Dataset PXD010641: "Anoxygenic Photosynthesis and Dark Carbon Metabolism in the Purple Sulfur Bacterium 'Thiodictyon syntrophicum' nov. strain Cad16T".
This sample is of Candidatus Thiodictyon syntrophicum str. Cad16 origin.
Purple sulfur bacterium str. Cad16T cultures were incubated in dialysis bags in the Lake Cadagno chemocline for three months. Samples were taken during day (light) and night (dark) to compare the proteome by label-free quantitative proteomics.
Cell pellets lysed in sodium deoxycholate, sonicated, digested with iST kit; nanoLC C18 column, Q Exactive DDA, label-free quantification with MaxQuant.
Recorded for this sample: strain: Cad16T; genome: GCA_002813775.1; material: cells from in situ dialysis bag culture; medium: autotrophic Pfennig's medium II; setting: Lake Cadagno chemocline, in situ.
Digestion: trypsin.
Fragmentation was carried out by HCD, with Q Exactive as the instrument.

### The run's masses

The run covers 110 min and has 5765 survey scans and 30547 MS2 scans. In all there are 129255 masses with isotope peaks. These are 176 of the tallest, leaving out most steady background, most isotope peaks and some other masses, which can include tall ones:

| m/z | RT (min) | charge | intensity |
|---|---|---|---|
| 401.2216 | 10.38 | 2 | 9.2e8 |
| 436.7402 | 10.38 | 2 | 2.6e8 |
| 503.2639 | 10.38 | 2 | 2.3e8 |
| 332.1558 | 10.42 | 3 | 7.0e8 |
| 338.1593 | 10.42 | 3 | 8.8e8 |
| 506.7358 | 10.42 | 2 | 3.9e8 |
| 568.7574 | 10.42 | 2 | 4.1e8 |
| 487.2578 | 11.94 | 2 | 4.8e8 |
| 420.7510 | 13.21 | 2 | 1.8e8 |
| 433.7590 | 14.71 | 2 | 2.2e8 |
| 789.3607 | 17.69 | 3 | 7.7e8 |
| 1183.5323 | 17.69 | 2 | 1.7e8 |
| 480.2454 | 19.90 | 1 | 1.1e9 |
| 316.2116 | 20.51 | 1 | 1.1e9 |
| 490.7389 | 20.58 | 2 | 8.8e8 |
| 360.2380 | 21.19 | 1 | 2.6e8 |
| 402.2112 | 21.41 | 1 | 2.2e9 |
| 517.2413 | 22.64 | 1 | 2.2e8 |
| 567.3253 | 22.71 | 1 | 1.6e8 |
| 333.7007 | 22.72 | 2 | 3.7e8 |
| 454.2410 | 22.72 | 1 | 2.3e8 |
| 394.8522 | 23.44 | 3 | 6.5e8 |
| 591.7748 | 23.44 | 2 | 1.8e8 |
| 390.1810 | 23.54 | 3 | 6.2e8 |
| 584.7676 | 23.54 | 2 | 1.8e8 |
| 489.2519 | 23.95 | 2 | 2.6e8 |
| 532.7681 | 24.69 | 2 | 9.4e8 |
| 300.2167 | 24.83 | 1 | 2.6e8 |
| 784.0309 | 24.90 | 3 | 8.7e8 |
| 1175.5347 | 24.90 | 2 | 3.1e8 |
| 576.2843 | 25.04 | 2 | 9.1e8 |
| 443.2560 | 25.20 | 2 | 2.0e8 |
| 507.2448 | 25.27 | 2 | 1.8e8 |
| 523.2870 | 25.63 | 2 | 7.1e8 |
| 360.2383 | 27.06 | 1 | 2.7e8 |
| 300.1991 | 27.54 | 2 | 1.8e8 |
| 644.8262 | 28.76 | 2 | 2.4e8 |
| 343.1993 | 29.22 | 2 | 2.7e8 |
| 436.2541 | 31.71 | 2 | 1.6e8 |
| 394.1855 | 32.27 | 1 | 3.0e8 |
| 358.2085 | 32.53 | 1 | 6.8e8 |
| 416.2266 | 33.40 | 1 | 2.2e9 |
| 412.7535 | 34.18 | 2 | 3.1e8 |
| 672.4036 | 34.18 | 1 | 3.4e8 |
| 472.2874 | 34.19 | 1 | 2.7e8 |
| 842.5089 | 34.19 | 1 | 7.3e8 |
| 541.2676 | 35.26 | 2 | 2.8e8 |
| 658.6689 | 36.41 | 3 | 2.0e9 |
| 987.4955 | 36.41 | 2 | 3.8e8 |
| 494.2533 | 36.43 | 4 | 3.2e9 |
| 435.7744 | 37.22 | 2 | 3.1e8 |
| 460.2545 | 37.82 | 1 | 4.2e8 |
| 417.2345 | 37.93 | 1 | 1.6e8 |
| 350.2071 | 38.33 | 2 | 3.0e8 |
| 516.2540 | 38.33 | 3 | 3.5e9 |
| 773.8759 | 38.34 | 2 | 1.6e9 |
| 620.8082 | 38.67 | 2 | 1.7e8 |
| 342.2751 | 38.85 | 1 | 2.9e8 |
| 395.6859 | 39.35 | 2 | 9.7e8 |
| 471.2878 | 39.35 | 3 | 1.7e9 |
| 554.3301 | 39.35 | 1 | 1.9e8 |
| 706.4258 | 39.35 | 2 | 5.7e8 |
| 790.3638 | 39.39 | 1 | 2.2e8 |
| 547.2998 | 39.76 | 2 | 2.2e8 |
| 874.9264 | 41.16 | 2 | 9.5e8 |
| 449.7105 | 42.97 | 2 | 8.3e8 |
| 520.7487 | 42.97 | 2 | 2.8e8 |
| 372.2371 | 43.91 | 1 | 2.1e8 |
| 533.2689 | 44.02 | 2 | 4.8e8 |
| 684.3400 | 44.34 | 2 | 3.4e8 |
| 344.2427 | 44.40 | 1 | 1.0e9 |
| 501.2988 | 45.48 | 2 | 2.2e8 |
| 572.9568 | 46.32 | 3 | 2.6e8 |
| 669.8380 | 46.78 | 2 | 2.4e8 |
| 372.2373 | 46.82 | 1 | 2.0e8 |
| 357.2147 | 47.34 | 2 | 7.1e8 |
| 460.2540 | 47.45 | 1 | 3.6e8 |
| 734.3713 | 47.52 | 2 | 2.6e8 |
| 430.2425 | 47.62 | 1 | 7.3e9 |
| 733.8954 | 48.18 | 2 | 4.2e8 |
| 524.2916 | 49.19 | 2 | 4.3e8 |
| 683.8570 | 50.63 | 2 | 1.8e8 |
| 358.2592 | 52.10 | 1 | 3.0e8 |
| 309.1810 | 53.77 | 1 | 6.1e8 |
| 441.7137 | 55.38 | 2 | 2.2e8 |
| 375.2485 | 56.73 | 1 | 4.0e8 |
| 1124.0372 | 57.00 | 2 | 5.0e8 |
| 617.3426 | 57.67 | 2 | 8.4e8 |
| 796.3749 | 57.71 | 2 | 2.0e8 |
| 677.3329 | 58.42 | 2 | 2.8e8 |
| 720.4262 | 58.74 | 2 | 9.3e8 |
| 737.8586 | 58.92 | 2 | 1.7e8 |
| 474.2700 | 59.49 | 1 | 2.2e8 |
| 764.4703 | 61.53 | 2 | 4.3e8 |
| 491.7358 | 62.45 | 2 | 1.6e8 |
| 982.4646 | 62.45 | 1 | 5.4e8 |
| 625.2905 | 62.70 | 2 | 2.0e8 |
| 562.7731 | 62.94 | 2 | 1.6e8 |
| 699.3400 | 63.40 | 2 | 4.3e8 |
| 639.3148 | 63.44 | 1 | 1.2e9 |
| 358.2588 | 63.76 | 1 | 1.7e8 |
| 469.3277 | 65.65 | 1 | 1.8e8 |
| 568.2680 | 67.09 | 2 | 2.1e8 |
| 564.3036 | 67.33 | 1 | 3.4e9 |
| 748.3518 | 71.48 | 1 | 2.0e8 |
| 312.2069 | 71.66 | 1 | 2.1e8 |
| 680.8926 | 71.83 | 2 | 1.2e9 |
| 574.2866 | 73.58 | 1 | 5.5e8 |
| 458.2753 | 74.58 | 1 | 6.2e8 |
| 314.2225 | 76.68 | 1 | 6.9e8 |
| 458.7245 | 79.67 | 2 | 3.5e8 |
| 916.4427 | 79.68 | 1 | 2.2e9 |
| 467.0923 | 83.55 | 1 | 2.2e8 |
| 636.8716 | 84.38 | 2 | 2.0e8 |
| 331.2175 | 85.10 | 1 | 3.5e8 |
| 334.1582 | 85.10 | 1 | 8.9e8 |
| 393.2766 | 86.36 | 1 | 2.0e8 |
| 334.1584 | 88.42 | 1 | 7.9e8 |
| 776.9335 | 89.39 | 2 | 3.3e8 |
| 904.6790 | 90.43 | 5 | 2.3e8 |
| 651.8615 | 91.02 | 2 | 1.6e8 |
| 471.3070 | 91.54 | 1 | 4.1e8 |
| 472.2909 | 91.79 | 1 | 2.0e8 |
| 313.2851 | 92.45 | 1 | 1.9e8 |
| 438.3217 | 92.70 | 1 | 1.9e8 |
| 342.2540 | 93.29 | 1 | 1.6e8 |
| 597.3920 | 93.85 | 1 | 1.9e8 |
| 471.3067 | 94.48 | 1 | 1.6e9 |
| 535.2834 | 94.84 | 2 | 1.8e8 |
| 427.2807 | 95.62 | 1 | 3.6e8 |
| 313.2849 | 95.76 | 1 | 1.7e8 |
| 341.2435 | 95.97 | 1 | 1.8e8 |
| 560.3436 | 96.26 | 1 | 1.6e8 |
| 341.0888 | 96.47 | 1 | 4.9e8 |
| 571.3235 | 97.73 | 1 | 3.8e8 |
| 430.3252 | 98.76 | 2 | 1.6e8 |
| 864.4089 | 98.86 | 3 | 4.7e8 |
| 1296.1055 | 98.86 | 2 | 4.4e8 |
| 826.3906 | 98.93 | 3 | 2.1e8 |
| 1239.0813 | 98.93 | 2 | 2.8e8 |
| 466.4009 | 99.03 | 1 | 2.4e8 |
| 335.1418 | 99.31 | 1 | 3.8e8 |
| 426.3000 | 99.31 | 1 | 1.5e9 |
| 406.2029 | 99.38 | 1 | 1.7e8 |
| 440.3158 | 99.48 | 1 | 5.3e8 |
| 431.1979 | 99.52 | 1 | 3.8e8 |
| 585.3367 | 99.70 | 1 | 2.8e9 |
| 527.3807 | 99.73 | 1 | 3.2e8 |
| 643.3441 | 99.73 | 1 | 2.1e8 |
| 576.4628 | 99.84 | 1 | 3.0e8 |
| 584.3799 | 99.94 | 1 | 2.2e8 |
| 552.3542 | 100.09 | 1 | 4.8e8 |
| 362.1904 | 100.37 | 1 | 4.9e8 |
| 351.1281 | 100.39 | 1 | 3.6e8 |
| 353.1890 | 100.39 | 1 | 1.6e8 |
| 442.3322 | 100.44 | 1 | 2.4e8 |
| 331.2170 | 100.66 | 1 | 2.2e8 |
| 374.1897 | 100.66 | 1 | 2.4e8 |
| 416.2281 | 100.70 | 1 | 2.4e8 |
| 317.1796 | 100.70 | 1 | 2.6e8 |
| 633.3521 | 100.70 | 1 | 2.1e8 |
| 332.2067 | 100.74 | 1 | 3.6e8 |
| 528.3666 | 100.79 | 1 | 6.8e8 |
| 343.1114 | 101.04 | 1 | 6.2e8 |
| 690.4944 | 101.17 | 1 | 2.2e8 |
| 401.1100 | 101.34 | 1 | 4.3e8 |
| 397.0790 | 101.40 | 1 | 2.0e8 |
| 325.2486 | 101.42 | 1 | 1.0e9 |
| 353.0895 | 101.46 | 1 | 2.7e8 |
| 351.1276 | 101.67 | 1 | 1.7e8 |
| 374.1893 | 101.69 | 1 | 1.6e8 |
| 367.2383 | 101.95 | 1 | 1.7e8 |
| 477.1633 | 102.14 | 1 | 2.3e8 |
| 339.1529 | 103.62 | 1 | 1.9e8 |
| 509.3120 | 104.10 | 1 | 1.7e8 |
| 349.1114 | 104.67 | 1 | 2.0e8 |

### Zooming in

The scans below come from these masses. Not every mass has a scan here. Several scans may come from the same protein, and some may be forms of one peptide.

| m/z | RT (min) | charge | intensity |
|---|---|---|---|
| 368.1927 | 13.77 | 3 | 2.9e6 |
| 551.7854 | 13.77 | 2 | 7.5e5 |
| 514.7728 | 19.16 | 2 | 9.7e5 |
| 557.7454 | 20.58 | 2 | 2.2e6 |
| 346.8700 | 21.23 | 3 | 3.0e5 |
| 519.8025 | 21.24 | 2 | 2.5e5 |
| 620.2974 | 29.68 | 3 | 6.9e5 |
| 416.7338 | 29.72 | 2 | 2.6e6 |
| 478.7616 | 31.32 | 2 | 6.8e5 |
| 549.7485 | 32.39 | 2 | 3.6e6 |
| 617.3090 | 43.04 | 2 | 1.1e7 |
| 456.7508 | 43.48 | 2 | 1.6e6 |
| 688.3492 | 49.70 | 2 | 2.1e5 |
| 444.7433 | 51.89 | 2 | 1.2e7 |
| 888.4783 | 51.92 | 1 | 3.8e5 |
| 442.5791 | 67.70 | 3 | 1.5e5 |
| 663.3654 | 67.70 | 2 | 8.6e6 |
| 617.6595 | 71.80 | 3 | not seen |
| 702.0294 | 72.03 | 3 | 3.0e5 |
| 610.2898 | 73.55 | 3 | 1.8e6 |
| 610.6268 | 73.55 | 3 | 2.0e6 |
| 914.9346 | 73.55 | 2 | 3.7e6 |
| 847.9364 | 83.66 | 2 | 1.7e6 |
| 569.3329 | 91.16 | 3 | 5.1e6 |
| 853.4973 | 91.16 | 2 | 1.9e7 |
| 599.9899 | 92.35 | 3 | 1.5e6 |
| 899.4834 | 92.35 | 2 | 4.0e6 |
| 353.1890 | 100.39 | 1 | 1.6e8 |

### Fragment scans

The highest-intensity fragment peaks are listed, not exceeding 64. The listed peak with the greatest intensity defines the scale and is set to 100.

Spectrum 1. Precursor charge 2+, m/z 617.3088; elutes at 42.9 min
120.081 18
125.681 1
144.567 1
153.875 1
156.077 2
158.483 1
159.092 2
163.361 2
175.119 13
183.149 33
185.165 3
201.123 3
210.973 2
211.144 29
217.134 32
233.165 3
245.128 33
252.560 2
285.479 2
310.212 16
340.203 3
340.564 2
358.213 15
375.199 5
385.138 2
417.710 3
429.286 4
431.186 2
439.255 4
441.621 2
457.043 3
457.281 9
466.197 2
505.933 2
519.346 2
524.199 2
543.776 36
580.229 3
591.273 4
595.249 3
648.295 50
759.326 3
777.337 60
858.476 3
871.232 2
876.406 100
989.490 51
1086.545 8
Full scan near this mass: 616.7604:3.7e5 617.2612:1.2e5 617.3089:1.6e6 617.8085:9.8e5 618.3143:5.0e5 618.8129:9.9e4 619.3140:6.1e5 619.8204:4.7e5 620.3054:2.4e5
Marked peaks: {"120.081": "imm(F)", "175.119": "y1", "183.149": "internal PI-CO", "211.144": "internal PI", "217.134": "a2", "245.128": "b2", "310.212": "internal PIV", "340.203": "b3-H2O", "358.213": "b3", "375.199": "y3", "429.286": "a4", "439.255": "internal PIVE", "457.281": "b4", "543.776": "y10 2+", "591.273": "y5", "648.295": "y6", "759.326": "y7-H2O", "777.337": "y7", "876.406": "y8", "989.490": "y9", "1086.545": "y10"}
First choice: FPIVEGSEAER - very high
From: Citrate synthase (THSYN_12620, A0A2K8U803, Candidatus Thiodictyon)

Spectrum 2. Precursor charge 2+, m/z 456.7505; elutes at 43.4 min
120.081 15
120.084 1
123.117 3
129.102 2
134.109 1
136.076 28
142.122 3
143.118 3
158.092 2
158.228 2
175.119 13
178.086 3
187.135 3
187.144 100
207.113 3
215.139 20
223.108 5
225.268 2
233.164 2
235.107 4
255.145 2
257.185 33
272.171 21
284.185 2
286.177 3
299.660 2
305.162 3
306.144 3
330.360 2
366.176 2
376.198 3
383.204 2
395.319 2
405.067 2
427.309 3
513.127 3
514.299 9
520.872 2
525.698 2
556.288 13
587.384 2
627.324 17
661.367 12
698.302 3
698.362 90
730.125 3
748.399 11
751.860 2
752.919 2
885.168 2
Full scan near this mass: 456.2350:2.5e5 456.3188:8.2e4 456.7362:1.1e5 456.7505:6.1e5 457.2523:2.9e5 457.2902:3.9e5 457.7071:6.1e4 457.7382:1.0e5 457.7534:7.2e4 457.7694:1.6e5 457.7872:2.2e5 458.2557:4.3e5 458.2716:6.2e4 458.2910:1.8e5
Marked peaks: {"120.081": "imm(F)", "136.076": "imm(Y)", "158.092": "y1-NH3", "175.119": "y1", "187.144": "a2", "207.113": "internal AY-CO", "215.139": "b2", "235.107": "internal AY", "286.177": "b3", "305.162": "y2-NH3", "306.144": "internal AAY", "376.198": "y3-NH3", "556.288": "y4", "627.324": "y5", "698.362": "y6"}
First choice: TIAAYAFR - very high
From: Citrate synthase (THSYN_12620, A0A2K8U803, Candidatus Thiodictyon)

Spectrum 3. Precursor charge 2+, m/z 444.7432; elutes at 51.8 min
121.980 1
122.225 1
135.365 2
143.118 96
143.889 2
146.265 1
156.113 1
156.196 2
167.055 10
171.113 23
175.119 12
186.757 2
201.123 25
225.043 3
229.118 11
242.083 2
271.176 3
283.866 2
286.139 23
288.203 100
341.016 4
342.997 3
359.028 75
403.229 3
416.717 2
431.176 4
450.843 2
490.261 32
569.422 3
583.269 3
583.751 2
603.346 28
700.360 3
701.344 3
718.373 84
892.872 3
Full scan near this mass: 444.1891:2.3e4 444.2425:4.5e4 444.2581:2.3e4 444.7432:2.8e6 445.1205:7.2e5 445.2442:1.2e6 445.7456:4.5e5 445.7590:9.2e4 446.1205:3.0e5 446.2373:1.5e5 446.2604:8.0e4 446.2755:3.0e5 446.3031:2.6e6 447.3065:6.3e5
Marked peaks: {"143.118": "a2", "171.113": "b2", "175.119": "y1", "201.123": "internal IS", "229.118": "internal ID", "271.176": "y2-NH3", "286.139": "b3", "288.203": "y2", "403.229": "y3", "431.176": "internal DISD", "490.261": "y4", "583.269": "b6-H2O", "603.346": "y5", "700.360": "y6-H2O", "701.344": "y6-NH3", "718.373": "y6"}
First choice: GIDISDLR - very high
From: Citrate synthase (THSYN_12620, A0A2K8U803, Candidatus Thiodictyon)

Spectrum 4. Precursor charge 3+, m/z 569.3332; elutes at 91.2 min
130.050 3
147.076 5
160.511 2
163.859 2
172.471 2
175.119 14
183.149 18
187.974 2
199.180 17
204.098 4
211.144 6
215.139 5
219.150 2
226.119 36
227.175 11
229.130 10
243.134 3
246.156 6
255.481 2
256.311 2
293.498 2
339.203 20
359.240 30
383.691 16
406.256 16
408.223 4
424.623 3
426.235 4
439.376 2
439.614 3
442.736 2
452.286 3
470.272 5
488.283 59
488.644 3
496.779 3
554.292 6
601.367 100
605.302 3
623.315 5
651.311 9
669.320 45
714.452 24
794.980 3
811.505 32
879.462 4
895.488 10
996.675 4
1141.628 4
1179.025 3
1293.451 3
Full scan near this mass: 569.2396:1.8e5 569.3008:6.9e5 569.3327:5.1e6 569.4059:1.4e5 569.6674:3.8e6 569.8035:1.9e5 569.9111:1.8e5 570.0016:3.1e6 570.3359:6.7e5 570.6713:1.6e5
Marked peaks: {"175.119": "y1", "183.149": "internal LP-CO", "199.180": "a2", "211.144": "internal LP", "215.139": "internal LE-CO", "226.119": "internal PQ", "227.175": "b2", "229.130": "y2-NH3", "243.134": "internal LE", "246.156": "y2", "339.203": "internal LPQ", "359.240": "y3", "406.256": "y7 2+", "426.235": "internal PQLS", "452.286": "b4", "470.272": "y4-H2O", "488.283": "y4", "554.292": "internal PQLSAG", "601.367": "y5", "714.452": "y6", "811.505": "y7", "895.488": "b9", "1141.628": "y11"}
First choice: LLPQLSAGDPLLEIAR - very high
From: Citrate synthase (THSYN_12620, A0A2K8U803, Candidatus Thiodictyon)

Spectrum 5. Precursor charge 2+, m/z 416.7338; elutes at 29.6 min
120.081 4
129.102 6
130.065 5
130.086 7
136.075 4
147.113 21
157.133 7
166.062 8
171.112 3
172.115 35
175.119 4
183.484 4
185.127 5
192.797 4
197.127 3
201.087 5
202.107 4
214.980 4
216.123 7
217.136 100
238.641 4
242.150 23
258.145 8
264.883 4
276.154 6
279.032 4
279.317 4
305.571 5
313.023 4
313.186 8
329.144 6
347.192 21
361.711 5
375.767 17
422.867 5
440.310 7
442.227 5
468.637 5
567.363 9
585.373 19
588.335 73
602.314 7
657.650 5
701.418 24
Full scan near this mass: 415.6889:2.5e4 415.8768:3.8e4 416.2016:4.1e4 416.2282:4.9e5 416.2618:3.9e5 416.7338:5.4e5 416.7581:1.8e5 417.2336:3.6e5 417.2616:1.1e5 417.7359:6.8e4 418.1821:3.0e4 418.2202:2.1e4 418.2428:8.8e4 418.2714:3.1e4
Marked peaks: {"129.102": "y1-H2O", "130.086": "y1-NH3", "147.113": "y1", "157.133": "internal AI-CO", "171.112": "internal LG", "185.127": "internal AI", "201.087": "internal AE", "217.136": "a2", "242.150": "internal LGA", "258.145": "y2-H2O", "276.154": "y2", "313.186": "internal GAIA", "347.192": "y3", "588.335": "y6", "701.418": "y7"}
First choice: MLGAIAEK - high
From: Citrate synthase (THSYN_12620, A0A2K8U803, Candidatus Thiodictyon)

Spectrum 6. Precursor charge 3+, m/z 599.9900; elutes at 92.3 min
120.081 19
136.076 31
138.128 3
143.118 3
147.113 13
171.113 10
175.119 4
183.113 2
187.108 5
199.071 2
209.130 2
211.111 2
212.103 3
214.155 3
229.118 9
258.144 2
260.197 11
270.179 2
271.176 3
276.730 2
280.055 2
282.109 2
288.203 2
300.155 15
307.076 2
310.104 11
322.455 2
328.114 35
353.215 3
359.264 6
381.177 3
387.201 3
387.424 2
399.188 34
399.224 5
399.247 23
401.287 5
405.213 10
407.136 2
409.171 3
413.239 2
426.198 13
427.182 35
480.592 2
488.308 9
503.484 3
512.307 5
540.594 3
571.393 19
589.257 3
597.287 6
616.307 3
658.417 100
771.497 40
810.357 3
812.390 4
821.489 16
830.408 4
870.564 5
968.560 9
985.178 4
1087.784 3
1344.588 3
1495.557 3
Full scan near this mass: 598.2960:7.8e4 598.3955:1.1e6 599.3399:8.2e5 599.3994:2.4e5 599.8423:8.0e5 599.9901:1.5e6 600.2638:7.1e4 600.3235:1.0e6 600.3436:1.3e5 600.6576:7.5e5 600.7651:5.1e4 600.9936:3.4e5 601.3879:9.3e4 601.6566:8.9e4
Marked peaks: {"120.081": "imm(F)", "136.076": "imm(Y)", "175.119": "y1", "214.155": "a2", "258.144": "internal SGI", "271.176": "y2-NH3", "288.203": "y2", "387.201": "b3-H2O", "401.287": "y3", "405.213": "b3", "426.198": "internal PNVD", "571.393": "y5", "616.307": "b5", "812.390": "b7-H2O", "821.489": "y7", "830.408": "b7", "968.560": "y8"}
First choice: QLYPNVDFYSGILLR - very high
From: Citrate synthase (THSYN_12620, A0A2K8U803, Candidatus Thiodictyon)

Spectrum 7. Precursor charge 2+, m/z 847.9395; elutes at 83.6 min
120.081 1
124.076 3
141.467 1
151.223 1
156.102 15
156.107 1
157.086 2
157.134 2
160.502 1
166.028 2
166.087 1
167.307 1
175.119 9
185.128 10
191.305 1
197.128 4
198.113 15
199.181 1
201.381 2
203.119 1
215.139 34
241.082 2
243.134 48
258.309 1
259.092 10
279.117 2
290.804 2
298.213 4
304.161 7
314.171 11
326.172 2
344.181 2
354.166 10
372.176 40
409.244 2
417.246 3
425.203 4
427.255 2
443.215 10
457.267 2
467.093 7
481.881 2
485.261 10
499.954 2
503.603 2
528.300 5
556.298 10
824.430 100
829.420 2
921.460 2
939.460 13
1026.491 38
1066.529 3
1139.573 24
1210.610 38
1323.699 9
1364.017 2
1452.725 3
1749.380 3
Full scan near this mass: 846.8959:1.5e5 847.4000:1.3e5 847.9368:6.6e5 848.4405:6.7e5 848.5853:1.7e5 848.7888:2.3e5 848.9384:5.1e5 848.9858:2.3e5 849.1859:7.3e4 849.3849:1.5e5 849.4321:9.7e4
Marked peaks: {"120.081": "imm(F)", "157.134": "internal IA-CO", "175.119": "y1", "185.128": "internal IA", "215.139": "a2", "241.082": "internal EE-H2O", "243.134": "b2", "259.092": "internal EE", "298.213": "internal IAL", "304.161": "y2", "314.171": "internal EIA", "344.181": "a3", "354.166": "b3-H2O", "372.176": "b3", "417.246": "y3", "427.255": "internal EIAL", "443.215": "internal EEIA", "457.267": "a4", "485.261": "b4", "528.300": "a5", "556.298": "b5", "824.430": "y6", "939.460": "y7", "1026.491": "y8", "1139.573": "y9", "1210.610": "y10", "1323.699": "y11", "1452.725": "y12"}
First choice: LEEIALSDPYFIER - very high
From: Citrate synthase (THSYN_12620, A0A2K8U803, Candidatus Thiodictyon)

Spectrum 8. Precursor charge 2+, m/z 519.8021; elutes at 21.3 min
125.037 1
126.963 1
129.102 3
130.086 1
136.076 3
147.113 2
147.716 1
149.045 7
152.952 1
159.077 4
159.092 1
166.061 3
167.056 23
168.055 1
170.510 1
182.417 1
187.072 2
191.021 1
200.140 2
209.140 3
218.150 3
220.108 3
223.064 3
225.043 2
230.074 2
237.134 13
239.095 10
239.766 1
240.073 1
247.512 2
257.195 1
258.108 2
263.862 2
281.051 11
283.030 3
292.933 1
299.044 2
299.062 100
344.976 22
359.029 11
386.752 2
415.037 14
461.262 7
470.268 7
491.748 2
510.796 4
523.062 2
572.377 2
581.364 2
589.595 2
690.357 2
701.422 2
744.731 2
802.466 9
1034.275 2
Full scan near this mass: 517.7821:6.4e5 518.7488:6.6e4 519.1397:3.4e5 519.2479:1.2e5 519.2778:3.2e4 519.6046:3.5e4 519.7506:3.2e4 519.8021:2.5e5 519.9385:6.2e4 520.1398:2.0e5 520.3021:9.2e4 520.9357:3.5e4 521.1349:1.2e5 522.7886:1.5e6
Marked peaks: {"129.102": "y1-H2O", "130.086": "y1-NH3", "147.113": "y1", "200.140": "y2-H2O", "209.140": "a2", "218.150": "y2", "237.134": "b2", "461.262": "y9-H2O 2+", "470.268": "y9 2+", "510.796": "parent-H2O 2+", "572.377": "y6", "690.357": "b7-H2O", "701.422": "y7", "802.466": "y8"}
First choice: VHTEALGLAK - very high
From: Uncharacterized protein (THSYN_22185, A0A2K8UCX3, Candidatus Thiodictyon)

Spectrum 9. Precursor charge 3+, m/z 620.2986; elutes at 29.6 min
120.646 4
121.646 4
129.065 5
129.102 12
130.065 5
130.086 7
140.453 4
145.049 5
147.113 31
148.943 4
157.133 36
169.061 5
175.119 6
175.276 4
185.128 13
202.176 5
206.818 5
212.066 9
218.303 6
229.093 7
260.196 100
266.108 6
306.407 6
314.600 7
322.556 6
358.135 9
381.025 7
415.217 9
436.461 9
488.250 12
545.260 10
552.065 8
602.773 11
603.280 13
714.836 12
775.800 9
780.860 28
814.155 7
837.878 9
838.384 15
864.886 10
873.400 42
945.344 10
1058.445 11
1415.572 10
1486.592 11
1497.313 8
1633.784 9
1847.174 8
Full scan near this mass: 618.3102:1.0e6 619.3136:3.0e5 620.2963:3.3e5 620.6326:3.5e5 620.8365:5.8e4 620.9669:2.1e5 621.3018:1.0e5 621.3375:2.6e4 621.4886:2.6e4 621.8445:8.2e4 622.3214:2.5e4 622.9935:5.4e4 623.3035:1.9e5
Marked peaks: {"129.102": "y1-H2O", "130.086": "y1-NH3", "147.113": "y1", "157.133": "a2", "185.128": "b2", "229.093": "internal NN", "260.196": "y2", "358.135": "internal NNE", "545.260": "y9 2+", "602.773": "y10 2+", "603.280": "y10 2+ 13C", "714.836": "y12-H2O 2+", "780.860": "y13 2+", "837.878": "y14 2+", "838.384": "y14 2+ 13C", "864.886": "y15-NH3 2+", "873.400": "y15 2+"}
First choice: IANNELDDQGREEDLK - high
From: Uncharacterized protein (THSYN_22185, A0A2K8UCX3, Candidatus Thiodictyon)

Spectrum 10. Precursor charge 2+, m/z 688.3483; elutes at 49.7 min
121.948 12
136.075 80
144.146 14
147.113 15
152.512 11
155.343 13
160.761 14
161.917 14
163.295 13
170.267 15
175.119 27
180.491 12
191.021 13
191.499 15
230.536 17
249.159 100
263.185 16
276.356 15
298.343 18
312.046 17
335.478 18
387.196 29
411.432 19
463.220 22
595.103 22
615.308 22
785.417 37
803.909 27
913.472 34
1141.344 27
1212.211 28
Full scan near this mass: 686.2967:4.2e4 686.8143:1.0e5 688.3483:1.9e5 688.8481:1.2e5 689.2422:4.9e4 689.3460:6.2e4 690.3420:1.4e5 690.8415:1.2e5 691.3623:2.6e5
Marked peaks: {"136.075": "imm(Y)", "175.119": "y1", "249.159": "a2", "387.196": "y3", "463.220": "b4", "615.308": "y5", "785.417": "y7", "913.472": "y8"}
First choice: IYADQGLEVPDR - moderate
From: Uncharacterized protein (THSYN_22185, A0A2K8UCX3, Candidatus Thiodictyon), if the peptide is right

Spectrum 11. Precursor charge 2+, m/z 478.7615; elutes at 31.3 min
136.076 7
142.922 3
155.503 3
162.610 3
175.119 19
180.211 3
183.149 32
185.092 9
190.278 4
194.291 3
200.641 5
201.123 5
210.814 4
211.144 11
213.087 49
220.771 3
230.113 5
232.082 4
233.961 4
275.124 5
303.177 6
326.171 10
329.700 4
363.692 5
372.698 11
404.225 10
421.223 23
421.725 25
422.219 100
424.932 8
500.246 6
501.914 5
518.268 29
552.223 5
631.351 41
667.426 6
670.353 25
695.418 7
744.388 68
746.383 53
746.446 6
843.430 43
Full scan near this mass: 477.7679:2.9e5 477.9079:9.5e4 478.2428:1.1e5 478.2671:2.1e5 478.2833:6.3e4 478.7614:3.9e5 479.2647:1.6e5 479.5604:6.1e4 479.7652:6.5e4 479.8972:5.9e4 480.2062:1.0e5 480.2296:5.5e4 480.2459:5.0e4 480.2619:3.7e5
Marked peaks: {"175.119": "y1", "183.149": "a2", "185.092": "internal PD-CO", "211.144": "b2", "213.087": "internal PD", "230.113": "internal TGA", "303.177": "y3", "326.171": "b3", "404.225": "y4", "422.219": "y8 2+", "518.268": "y5", "631.351": "y6", "746.383": "y7", "843.430": "y8"}
First choice: IPDINTGAR - very high
From: Uncharacterized protein (THSYN_22185, A0A2K8UCX3, Candidatus Thiodictyon)

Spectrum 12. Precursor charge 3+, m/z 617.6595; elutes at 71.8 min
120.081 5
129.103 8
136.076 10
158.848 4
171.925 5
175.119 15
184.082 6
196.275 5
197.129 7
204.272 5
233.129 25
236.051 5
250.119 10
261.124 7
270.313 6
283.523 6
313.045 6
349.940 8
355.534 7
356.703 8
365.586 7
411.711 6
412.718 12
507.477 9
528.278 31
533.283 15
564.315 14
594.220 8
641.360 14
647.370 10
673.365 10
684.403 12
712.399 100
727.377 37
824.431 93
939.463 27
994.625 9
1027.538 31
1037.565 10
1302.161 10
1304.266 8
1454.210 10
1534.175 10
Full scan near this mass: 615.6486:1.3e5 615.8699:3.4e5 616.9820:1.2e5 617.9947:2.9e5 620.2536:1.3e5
Against scan 7, this peptide measures about 156.09 Da heavier. Recurring here: scan 7's y1, y6 and y7. Shifted by that mass: that scan's b3 to 528.278 (b4 here), b4 to 641.360 (b5 here), b5 to 712.399 (b6 here).
Marked peaks: {"120.081": "imm(F)", "136.076": "imm(Y)", "175.119": "y1", "233.129": "internal PY-CO", "261.124": "internal PY", "356.703": "b6 2+", "412.718": "y6 2+", "528.278": "b4", "564.315": "y4", "641.360": "b5", "684.403": "a6", "712.399": "b6", "727.377": "y5", "824.431": "y6", "939.463": "y7", "1027.538": "b9"}
First choice: RLEEIALSDPYFIER - very high
From: Citrate synthase (THSYN_12620, A0A2K8U803, Candidatus Thiodictyon)

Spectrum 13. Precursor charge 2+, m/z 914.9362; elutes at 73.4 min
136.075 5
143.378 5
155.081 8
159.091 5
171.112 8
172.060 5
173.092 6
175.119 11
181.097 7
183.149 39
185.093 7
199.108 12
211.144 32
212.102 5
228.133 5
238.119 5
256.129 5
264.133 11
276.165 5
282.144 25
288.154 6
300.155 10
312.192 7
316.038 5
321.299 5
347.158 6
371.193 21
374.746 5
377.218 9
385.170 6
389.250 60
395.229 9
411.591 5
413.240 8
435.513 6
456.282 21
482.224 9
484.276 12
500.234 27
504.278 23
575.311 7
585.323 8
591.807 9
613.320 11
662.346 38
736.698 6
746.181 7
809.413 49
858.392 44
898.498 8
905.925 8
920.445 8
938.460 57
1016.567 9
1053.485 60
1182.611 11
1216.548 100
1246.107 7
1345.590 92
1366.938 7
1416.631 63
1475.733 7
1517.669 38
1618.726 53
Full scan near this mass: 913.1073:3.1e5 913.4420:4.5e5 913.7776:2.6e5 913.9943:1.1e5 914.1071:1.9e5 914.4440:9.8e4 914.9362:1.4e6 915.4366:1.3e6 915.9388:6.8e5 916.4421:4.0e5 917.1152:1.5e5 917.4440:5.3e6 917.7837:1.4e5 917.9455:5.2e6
Marked peaks: {"136.075": "imm(Y)", "155.081": "internal TA-H2O", "171.112": "internal PT-CO", "173.092": "internal TA", "175.119": "y1", "181.097": "internal PT-H2O", "183.149": "a2", "199.108": "internal PT", "211.144": "b2", "276.165": "y2", "282.144": "internal PTT-H2O", "300.155": "internal PTT", "312.192": "b3", "371.193": "internal PTTA", "389.250": "y3", "395.229": "b4-H2O", "413.240": "b4", "456.282": "a5", "484.276": "b5", "500.234": "internal PTTAE", "504.278": "y4", "575.311": "y5", "585.323": "a6", "613.320": "b6", "662.346": "y6", "809.413": "y7", "858.392": "y15 2+", "905.925": "parent-H2O 2+", "920.445": "y8-H2O", "938.460": "y8", "1053.485": "y9", "1216.548": "y10", "1345.590": "y11", "1416.631": "y12", "1517.669": "y13", "1618.726": "y14"}
First choice: LPTTAEYDEFSADLTR - very high
From: Citrate synthase (THSYN_12620, A0A2K8U803, Candidatus Thiodictyon)

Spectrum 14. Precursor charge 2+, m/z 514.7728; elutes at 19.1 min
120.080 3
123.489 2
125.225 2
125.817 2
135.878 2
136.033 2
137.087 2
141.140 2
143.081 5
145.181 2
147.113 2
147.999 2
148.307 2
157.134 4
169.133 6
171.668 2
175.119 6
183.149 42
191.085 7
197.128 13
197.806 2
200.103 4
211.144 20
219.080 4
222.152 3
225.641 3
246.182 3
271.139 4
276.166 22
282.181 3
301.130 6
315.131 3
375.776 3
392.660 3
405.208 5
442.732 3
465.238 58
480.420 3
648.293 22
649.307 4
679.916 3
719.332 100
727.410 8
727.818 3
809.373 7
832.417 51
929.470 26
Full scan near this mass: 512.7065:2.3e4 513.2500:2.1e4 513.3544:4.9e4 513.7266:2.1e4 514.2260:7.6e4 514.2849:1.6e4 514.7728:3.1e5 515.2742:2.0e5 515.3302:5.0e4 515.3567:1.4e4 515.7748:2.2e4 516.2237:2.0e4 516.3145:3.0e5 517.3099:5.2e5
Marked peaks: {"169.133": "a2", "175.119": "y1", "183.149": "internal PI-CO", "197.128": "b2", "211.144": "internal PI", "276.166": "y2", "282.181": "internal PIA", "315.131": "internal ANE", "405.208": "y3", "465.238": "y8 2+", "648.293": "y5", "719.332": "y6", "832.417": "y7", "929.470": "y8"}
First choice: VPIANEETR - very high
From: Uncharacterized protein (THSYN_22185, A0A2K8UCX3, Candidatus Thiodictyon)

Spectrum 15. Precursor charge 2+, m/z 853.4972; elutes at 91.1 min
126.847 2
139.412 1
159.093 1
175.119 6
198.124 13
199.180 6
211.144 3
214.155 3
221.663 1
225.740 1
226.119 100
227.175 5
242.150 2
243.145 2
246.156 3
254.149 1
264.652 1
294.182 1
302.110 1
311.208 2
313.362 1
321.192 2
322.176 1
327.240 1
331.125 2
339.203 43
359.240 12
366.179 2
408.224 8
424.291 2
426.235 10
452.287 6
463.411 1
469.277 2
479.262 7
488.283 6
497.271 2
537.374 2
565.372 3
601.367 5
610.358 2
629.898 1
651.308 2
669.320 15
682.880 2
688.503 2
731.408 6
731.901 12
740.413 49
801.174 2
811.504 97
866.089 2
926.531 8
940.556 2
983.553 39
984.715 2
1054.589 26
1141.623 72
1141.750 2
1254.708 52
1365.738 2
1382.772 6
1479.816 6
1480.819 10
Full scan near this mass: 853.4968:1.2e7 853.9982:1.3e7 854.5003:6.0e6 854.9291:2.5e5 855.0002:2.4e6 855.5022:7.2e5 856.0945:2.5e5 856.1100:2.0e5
Same neutral mass as scan 4, at another charge and at about the same time. The peaks in common include that scan's b4, y1, y2, y3, y4, y5, y7 and y11.
Marked peaks: {"175.119": "y1", "198.124": "internal PQ-CO", "199.180": "a2", "211.144": "internal LP", "214.155": "internal QL-CO", "226.119": "internal PQ", "227.175": "b2", "242.150": "internal QL", "246.156": "y2", "331.125": "internal SAGD", "339.203": "internal LPQ", "359.240": "y3", "424.291": "a4", "426.235": "internal PQLS", "452.287": "b4", "488.283": "y4", "497.271": "internal PQLSA", "537.374": "a5", "565.372": "b5", "601.367": "y5", "682.880": "y13-H2O 2+", "731.408": "y14-H2O 2+", "731.901": "y14-NH3 2+", "740.413": "y14 2+", "811.504": "y7", "926.531": "y8", "983.553": "y9", "1054.589": "y10", "1141.623": "y11", "1254.708": "y12", "1365.738": "y13-NH3", "1382.772": "y13", "1479.816": "y14", "1480.819": "y14 13C"}
First choice: LLPQLSAGDPLLEIAR - very high
From: Citrate synthase (THSYN_12620, A0A2K8U803, Candidatus Thiodictyon)

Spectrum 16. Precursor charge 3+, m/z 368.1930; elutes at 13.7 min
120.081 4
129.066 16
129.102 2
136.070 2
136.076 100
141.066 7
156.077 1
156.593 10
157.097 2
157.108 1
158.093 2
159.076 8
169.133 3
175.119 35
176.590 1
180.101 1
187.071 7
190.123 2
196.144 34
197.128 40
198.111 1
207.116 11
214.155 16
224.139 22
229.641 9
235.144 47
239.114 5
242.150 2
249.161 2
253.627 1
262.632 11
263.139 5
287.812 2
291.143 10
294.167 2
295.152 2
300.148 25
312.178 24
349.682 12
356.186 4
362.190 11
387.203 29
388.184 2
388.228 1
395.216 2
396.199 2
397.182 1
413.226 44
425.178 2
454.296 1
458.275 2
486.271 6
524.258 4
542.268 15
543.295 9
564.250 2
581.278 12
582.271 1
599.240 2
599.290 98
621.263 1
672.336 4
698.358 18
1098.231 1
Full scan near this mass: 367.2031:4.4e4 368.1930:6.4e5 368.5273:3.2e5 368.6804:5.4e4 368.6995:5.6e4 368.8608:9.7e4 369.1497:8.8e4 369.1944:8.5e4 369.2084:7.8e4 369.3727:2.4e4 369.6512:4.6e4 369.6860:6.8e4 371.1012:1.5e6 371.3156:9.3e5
Marked peaks: {"129.102": "internal VG-CO", "136.076": "imm(Y)", "156.593": "y2 2+", "157.097": "internal VG", "157.108": "y1-H2O", "158.093": "y1-NH3", "159.076": "internal GE-CO", "175.119": "y1", "187.071": "internal GE", "198.111": "y3-H2O 2+", "207.116": "y3 2+", "214.155": "a2", "224.139": "b2-H2O", "235.144": "internal YV-CO", "239.114": "internal TH", "242.150": "b2", "262.632": "y4-H2O 2+", "263.139": "internal YV", "287.812": "y7 3+", "291.143": "y5-H2O 2+", "294.167": "y2-H2O", "295.152": "y2-NH3", "300.148": "y5 2+", "312.178": "y2", "349.682": "y6 2+", "362.190": "parent-H2O 3+", "387.203": "b3-H2O", "388.184": "b3-NH3", "395.216": "y3-H2O", "396.199": "y3-NH3", "413.226": "y3", "425.178": "internal GETH", "486.271": "b4-H2O", "524.258": "y4-H2O", "542.268": "y4", "543.295": "b5-H2O", "581.278": "y5-H2O", "599.290": "y5", "672.336": "b6-H2O", "698.358": "y6"}
First choice: QIYVGETHR - very high
From: Citrate synthase (THSYN_12620, A0A2K8U803, Candidatus Thiodictyon)

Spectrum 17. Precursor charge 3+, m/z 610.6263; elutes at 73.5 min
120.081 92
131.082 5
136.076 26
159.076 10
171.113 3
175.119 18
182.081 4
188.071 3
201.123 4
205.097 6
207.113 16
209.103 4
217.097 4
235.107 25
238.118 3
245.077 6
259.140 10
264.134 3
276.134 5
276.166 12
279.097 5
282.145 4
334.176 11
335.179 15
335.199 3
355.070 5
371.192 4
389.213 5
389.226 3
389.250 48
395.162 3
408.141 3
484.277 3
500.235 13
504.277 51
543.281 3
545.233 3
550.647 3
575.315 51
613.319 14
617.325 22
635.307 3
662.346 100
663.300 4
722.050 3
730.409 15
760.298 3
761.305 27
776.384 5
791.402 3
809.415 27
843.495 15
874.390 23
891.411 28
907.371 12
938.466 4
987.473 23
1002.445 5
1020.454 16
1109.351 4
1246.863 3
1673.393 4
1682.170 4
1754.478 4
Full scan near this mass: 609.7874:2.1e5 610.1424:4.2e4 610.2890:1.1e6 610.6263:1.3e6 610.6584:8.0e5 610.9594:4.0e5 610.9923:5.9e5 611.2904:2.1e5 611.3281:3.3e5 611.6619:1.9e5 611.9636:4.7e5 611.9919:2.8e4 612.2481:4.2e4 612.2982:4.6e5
Marked peaks: {"120.081": "imm(F)", "131.082": "internal SA-CO", "136.076": "imm(Y)", "159.076": "internal SA", "175.119": "y1", "207.113": "internal FS-CO", "217.097": "internal FS-H2O", "235.107": "internal FS", "245.077": "internal DE", "259.140": "y2-NH3", "276.166": "y2", "279.097": "internal YD", "371.192": "internal PTTA", "389.250": "y3", "408.141": "internal EYD", "484.277": "b5", "500.235": "internal PTTAE", "504.277": "y4", "575.315": "y5", "613.319": "b6", "662.346": "y6", "663.300": "internal PTTAEY", "776.384": "b7", "791.402": "y7-H2O", "809.415": "y7", "891.411": "b8", "938.466": "y8", "1002.445": "b9-H2O", "1020.454": "b9"}
First choice: LPTTAEYDEFSADLTR picked at isotope +1 - very high
From: Citrate synthase (THSYN_12620, A0A2K8U803, Candidatus Thiodictyon)

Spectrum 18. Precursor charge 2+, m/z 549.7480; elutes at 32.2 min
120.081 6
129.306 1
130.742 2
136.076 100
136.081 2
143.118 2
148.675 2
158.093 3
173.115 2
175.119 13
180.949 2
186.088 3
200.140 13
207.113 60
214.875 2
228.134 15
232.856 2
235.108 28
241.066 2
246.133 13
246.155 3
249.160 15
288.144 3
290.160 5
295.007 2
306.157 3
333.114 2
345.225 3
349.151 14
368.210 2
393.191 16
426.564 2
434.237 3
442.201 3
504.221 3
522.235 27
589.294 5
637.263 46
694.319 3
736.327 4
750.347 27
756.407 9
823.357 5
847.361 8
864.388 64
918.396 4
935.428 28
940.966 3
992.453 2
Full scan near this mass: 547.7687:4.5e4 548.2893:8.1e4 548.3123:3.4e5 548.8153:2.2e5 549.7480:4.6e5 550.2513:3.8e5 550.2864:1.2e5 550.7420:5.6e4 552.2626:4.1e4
Marked peaks: {"136.076": "imm(Y)", "158.093": "y1-NH3", "175.119": "y1", "186.088": "internal AN", "200.140": "internal NL-CO", "207.113": "a2", "228.134": "internal NL", "235.108": "b2", "306.157": "y2", "349.151": "b3", "393.191": "y3", "504.221": "y4-H2O", "522.235": "y4", "637.263": "y5", "750.347": "y6", "847.361": "y7-NH3", "864.388": "y7", "918.396": "y8-NH3", "935.428": "y8"}
First choice: YANLDESMR - very high
From: Citrate synthase (THSYN_12620, A0A2K8U803, Candidatus Thiodictyon)

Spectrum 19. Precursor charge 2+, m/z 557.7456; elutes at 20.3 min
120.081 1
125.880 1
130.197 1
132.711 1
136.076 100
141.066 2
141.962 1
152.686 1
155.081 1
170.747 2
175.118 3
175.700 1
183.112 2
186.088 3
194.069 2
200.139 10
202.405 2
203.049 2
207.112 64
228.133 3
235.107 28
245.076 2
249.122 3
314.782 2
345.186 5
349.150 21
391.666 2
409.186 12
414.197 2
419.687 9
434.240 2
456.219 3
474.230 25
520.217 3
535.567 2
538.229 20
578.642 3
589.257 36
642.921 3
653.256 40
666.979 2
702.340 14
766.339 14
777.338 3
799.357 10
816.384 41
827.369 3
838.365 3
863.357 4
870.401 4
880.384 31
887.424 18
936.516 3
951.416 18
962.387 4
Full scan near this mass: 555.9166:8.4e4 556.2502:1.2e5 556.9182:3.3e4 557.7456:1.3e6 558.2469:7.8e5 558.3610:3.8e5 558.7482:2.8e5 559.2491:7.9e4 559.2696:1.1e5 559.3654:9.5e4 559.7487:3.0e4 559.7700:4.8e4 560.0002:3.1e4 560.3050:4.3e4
Against scan 18, the neutral mass is about 16.00 Da heavier. Shared peaks include scan 18's b2, b3 and y1. Moved by the same mass: scan 18's y3 to 409.186, y4 to 538.229, y5 to 653.256, y6 to 766.339, y7 to 880.384.
Marked peaks: {"136.076": "imm(Y)", "175.118": "y1", "186.088": "internal AN", "200.139": "internal NL-CO", "207.112": "a2", "228.133": "internal NL", "235.107": "b2", "245.076": "internal DE", "345.186": "y3-CH4SO", "349.150": "b3", "409.186": "y3", "414.197": "internal ANLD", "474.230": "y4-CH4SO", "520.217": "y4-H2O", "538.229": "y4", "589.257": "y5-CH4SO", "653.256": "y5", "702.340": "y6-CH4SO", "766.339": "y6", "816.384": "y7-CH4SO", "863.357": "y7-NH3", "880.384": "y7", "887.424": "y8-CH4SO", "951.416": "y8"}
First choice: YANLDESM[Oxidation]R - very high
From: Citrate synthase (THSYN_12620, A0A2K8U803, Candidatus Thiodictyon)

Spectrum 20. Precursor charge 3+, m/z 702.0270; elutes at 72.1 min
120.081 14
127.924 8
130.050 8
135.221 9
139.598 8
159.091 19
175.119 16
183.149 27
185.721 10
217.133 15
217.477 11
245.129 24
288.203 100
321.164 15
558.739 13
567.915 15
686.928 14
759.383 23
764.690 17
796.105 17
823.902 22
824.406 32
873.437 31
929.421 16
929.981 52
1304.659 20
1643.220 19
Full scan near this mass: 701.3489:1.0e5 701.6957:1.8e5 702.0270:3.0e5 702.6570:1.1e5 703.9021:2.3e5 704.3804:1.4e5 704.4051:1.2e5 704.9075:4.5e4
Marked peaks: {"120.081": "imm(F)", "175.119": "y1", "217.133": "a2", "245.129": "b2", "288.203": "y2", "759.383": "y14 2+", "823.902": "y15 2+", "824.406": "y15 2+ 13C", "873.437": "y16 2+", "929.981": "y17 2+"}
First choice: FPIVEGSEAERGIDISDLR picked at isotope +1 - high
From: Citrate synthase (THSYN_12620, A0A2K8U803, Candidatus Thiodictyon)

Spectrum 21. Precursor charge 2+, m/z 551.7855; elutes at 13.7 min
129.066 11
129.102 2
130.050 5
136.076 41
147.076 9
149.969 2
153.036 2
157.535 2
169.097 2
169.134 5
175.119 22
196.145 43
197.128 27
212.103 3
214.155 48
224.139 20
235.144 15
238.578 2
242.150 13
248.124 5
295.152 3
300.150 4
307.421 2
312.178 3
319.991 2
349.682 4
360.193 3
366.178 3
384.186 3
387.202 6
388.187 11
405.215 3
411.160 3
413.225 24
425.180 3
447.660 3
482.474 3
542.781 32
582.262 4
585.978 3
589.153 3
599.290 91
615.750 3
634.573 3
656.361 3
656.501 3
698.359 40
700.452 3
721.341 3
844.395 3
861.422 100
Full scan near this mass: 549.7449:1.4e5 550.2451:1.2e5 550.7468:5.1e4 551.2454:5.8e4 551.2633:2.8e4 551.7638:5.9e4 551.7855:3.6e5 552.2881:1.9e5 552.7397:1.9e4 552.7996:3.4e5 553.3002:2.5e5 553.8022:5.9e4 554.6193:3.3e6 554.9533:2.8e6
The same neutral mass as scan 16, at another charge and at about the same time. Shared peaks include that scan's b2, y1, y2, y3, y5, y5 2+, y6 and y6 2+.
Marked peaks: {"136.076": "imm(Y)", "175.119": "y1", "214.155": "a2", "224.139": "b2-H2O", "242.150": "b2", "295.152": "y2-NH3", "300.150": "y5 2+", "312.178": "y2", "349.682": "y6 2+", "387.202": "b3-H2O", "388.187": "b3-NH3", "405.215": "b3", "413.225": "y3", "425.180": "internal GETH", "542.781": "parent-H2O 2+", "582.262": "y5-NH3", "599.290": "y5", "698.359": "y6", "844.395": "y7-NH3", "861.422": "y7"}
First choice: QIYVGETHR - very high
From: Citrate synthase (THSYN_12620, A0A2K8U803, Candidatus Thiodictyon)

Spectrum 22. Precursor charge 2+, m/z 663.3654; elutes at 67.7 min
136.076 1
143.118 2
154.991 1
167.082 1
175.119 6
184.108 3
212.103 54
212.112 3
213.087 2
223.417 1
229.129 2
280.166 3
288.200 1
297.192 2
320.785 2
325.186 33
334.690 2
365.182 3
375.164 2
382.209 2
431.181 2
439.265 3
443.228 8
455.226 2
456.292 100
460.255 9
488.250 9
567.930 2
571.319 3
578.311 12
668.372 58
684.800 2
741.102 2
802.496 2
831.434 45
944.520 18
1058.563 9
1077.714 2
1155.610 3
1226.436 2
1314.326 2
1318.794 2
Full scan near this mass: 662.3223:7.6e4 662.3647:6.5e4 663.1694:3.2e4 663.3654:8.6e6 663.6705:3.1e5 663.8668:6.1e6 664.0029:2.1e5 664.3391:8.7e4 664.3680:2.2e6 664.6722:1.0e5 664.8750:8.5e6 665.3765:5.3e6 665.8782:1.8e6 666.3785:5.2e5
Marked peaks: {"136.076": "imm(Y)", "143.118": "a2", "175.119": "y1", "184.108": "internal PN-CO", "212.103": "internal PN", "213.087": "internal PD", "288.200": "y2", "325.186": "internal LPN", "334.690": "y6 2+", "365.182": "b4-NH3", "382.209": "b4", "439.265": "y4-NH3", "456.292": "y4", "488.250": "internal PNIY", "571.319": "y5", "578.311": "y10 2+", "668.372": "y6", "831.434": "y7", "944.520": "y8", "1058.563": "y9", "1155.610": "y10"}
First choice: GLPNIYPDPALR - very high
From: Citrate synthase (THSYN_12620, A0A2K8U803, Candidatus Thiodictyon)

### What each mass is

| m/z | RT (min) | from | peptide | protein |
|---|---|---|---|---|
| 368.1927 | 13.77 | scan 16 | QIYVGETHR | Citrate synthase (A0A2K8U803) |
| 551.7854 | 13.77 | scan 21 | QIYVGETHR | Citrate synthase (A0A2K8U803) |
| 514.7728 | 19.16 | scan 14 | VPIANEETR | Uncharacterized protein (A0A2K8UCX3) |
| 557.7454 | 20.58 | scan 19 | YANLDESM[Oxidation]R | Citrate synthase (A0A2K8U803) |
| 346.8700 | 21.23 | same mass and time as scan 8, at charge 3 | VHTEALGLAK | Uncharacterized protein (A0A2K8UCX3) |
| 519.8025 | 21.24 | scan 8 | VHTEALGLAK | Uncharacterized protein (A0A2K8UCX3) |
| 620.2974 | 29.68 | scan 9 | IANNELDDQGREEDLK | Uncharacterized protein (A0A2K8UCX3) |
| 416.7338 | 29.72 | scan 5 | MLGAIAEK | Citrate synthase (A0A2K8U803) |
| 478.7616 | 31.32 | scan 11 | IPDINTGAR | Uncharacterized protein (A0A2K8UCX3) |
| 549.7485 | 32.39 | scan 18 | YANLDESMR | Citrate synthase (A0A2K8U803) |
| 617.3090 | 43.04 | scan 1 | FPIVEGSEAER | Citrate synthase (A0A2K8U803) |
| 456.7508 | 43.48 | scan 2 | TIAAYAFR | Citrate synthase (A0A2K8U803) |
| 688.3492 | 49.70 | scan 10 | IYADQGLEVPDR (uncertain) | Uncharacterized protein (A0A2K8UCX3), if the peptide is right |
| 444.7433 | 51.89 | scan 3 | GIDISDLR | Citrate synthase (A0A2K8U803) |
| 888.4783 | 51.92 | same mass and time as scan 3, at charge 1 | GIDISDLR | Citrate synthase (A0A2K8U803) |
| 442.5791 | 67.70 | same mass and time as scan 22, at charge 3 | GLPNIYPDPALR | Citrate synthase (A0A2K8U803) |
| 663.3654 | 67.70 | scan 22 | GLPNIYPDPALR | Citrate synthase (A0A2K8U803) |
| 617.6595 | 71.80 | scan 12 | RLEEIALSDPYFIER | Citrate synthase (A0A2K8U803) |
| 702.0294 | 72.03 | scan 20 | FPIVEGSEAERGIDISDLR picked at isotope +1 | Citrate synthase (A0A2K8U803) |
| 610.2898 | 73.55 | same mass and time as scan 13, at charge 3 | LPTTAEYDEFSADLTR | Citrate synthase (A0A2K8U803) |
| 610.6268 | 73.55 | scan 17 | LPTTAEYDEFSADLTR picked at isotope +1 | Citrate synthase (A0A2K8U803) |
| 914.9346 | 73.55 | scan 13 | LPTTAEYDEFSADLTR | Citrate synthase (A0A2K8U803) |
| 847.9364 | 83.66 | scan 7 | LEEIALSDPYFIER | Citrate synthase (A0A2K8U803) |
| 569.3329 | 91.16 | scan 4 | LLPQLSAGDPLLEIAR | Citrate synthase (A0A2K8U803) |
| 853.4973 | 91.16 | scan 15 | LLPQLSAGDPLLEIAR | Citrate synthase (A0A2K8U803) |
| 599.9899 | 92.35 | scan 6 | QLYPNVDFYSGILLR | Citrate synthase (A0A2K8U803) |
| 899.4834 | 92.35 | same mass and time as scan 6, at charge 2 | QLYPNVDFYSGILLR | Citrate synthase (A0A2K8U803) |
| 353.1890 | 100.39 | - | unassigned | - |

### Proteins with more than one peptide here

- Scans 1, 2, 3, 4, 5, 6, 7, 12, 13, 15, 16, 17, 18, 19, 20, 21 and 22: 13 peptides of Citrate synthase (THSYN_12620, A0A2K8U803, Candidatus Thiodictyon). These scans cover residues 20-38, 98-122, 174-181, 185-196, 322-375 and 416-424 of its 433 residues.
- Scans 8, 9, 11 and 14: 4 peptides of Uncharacterized protein (THSYN_22185, A0A2K8UCX3, Candidatus Thiodictyon). These scans cover residues 38-53, 143-152, 214-222 and 240-248 of its 307 residues. Scan 10 may belong here too.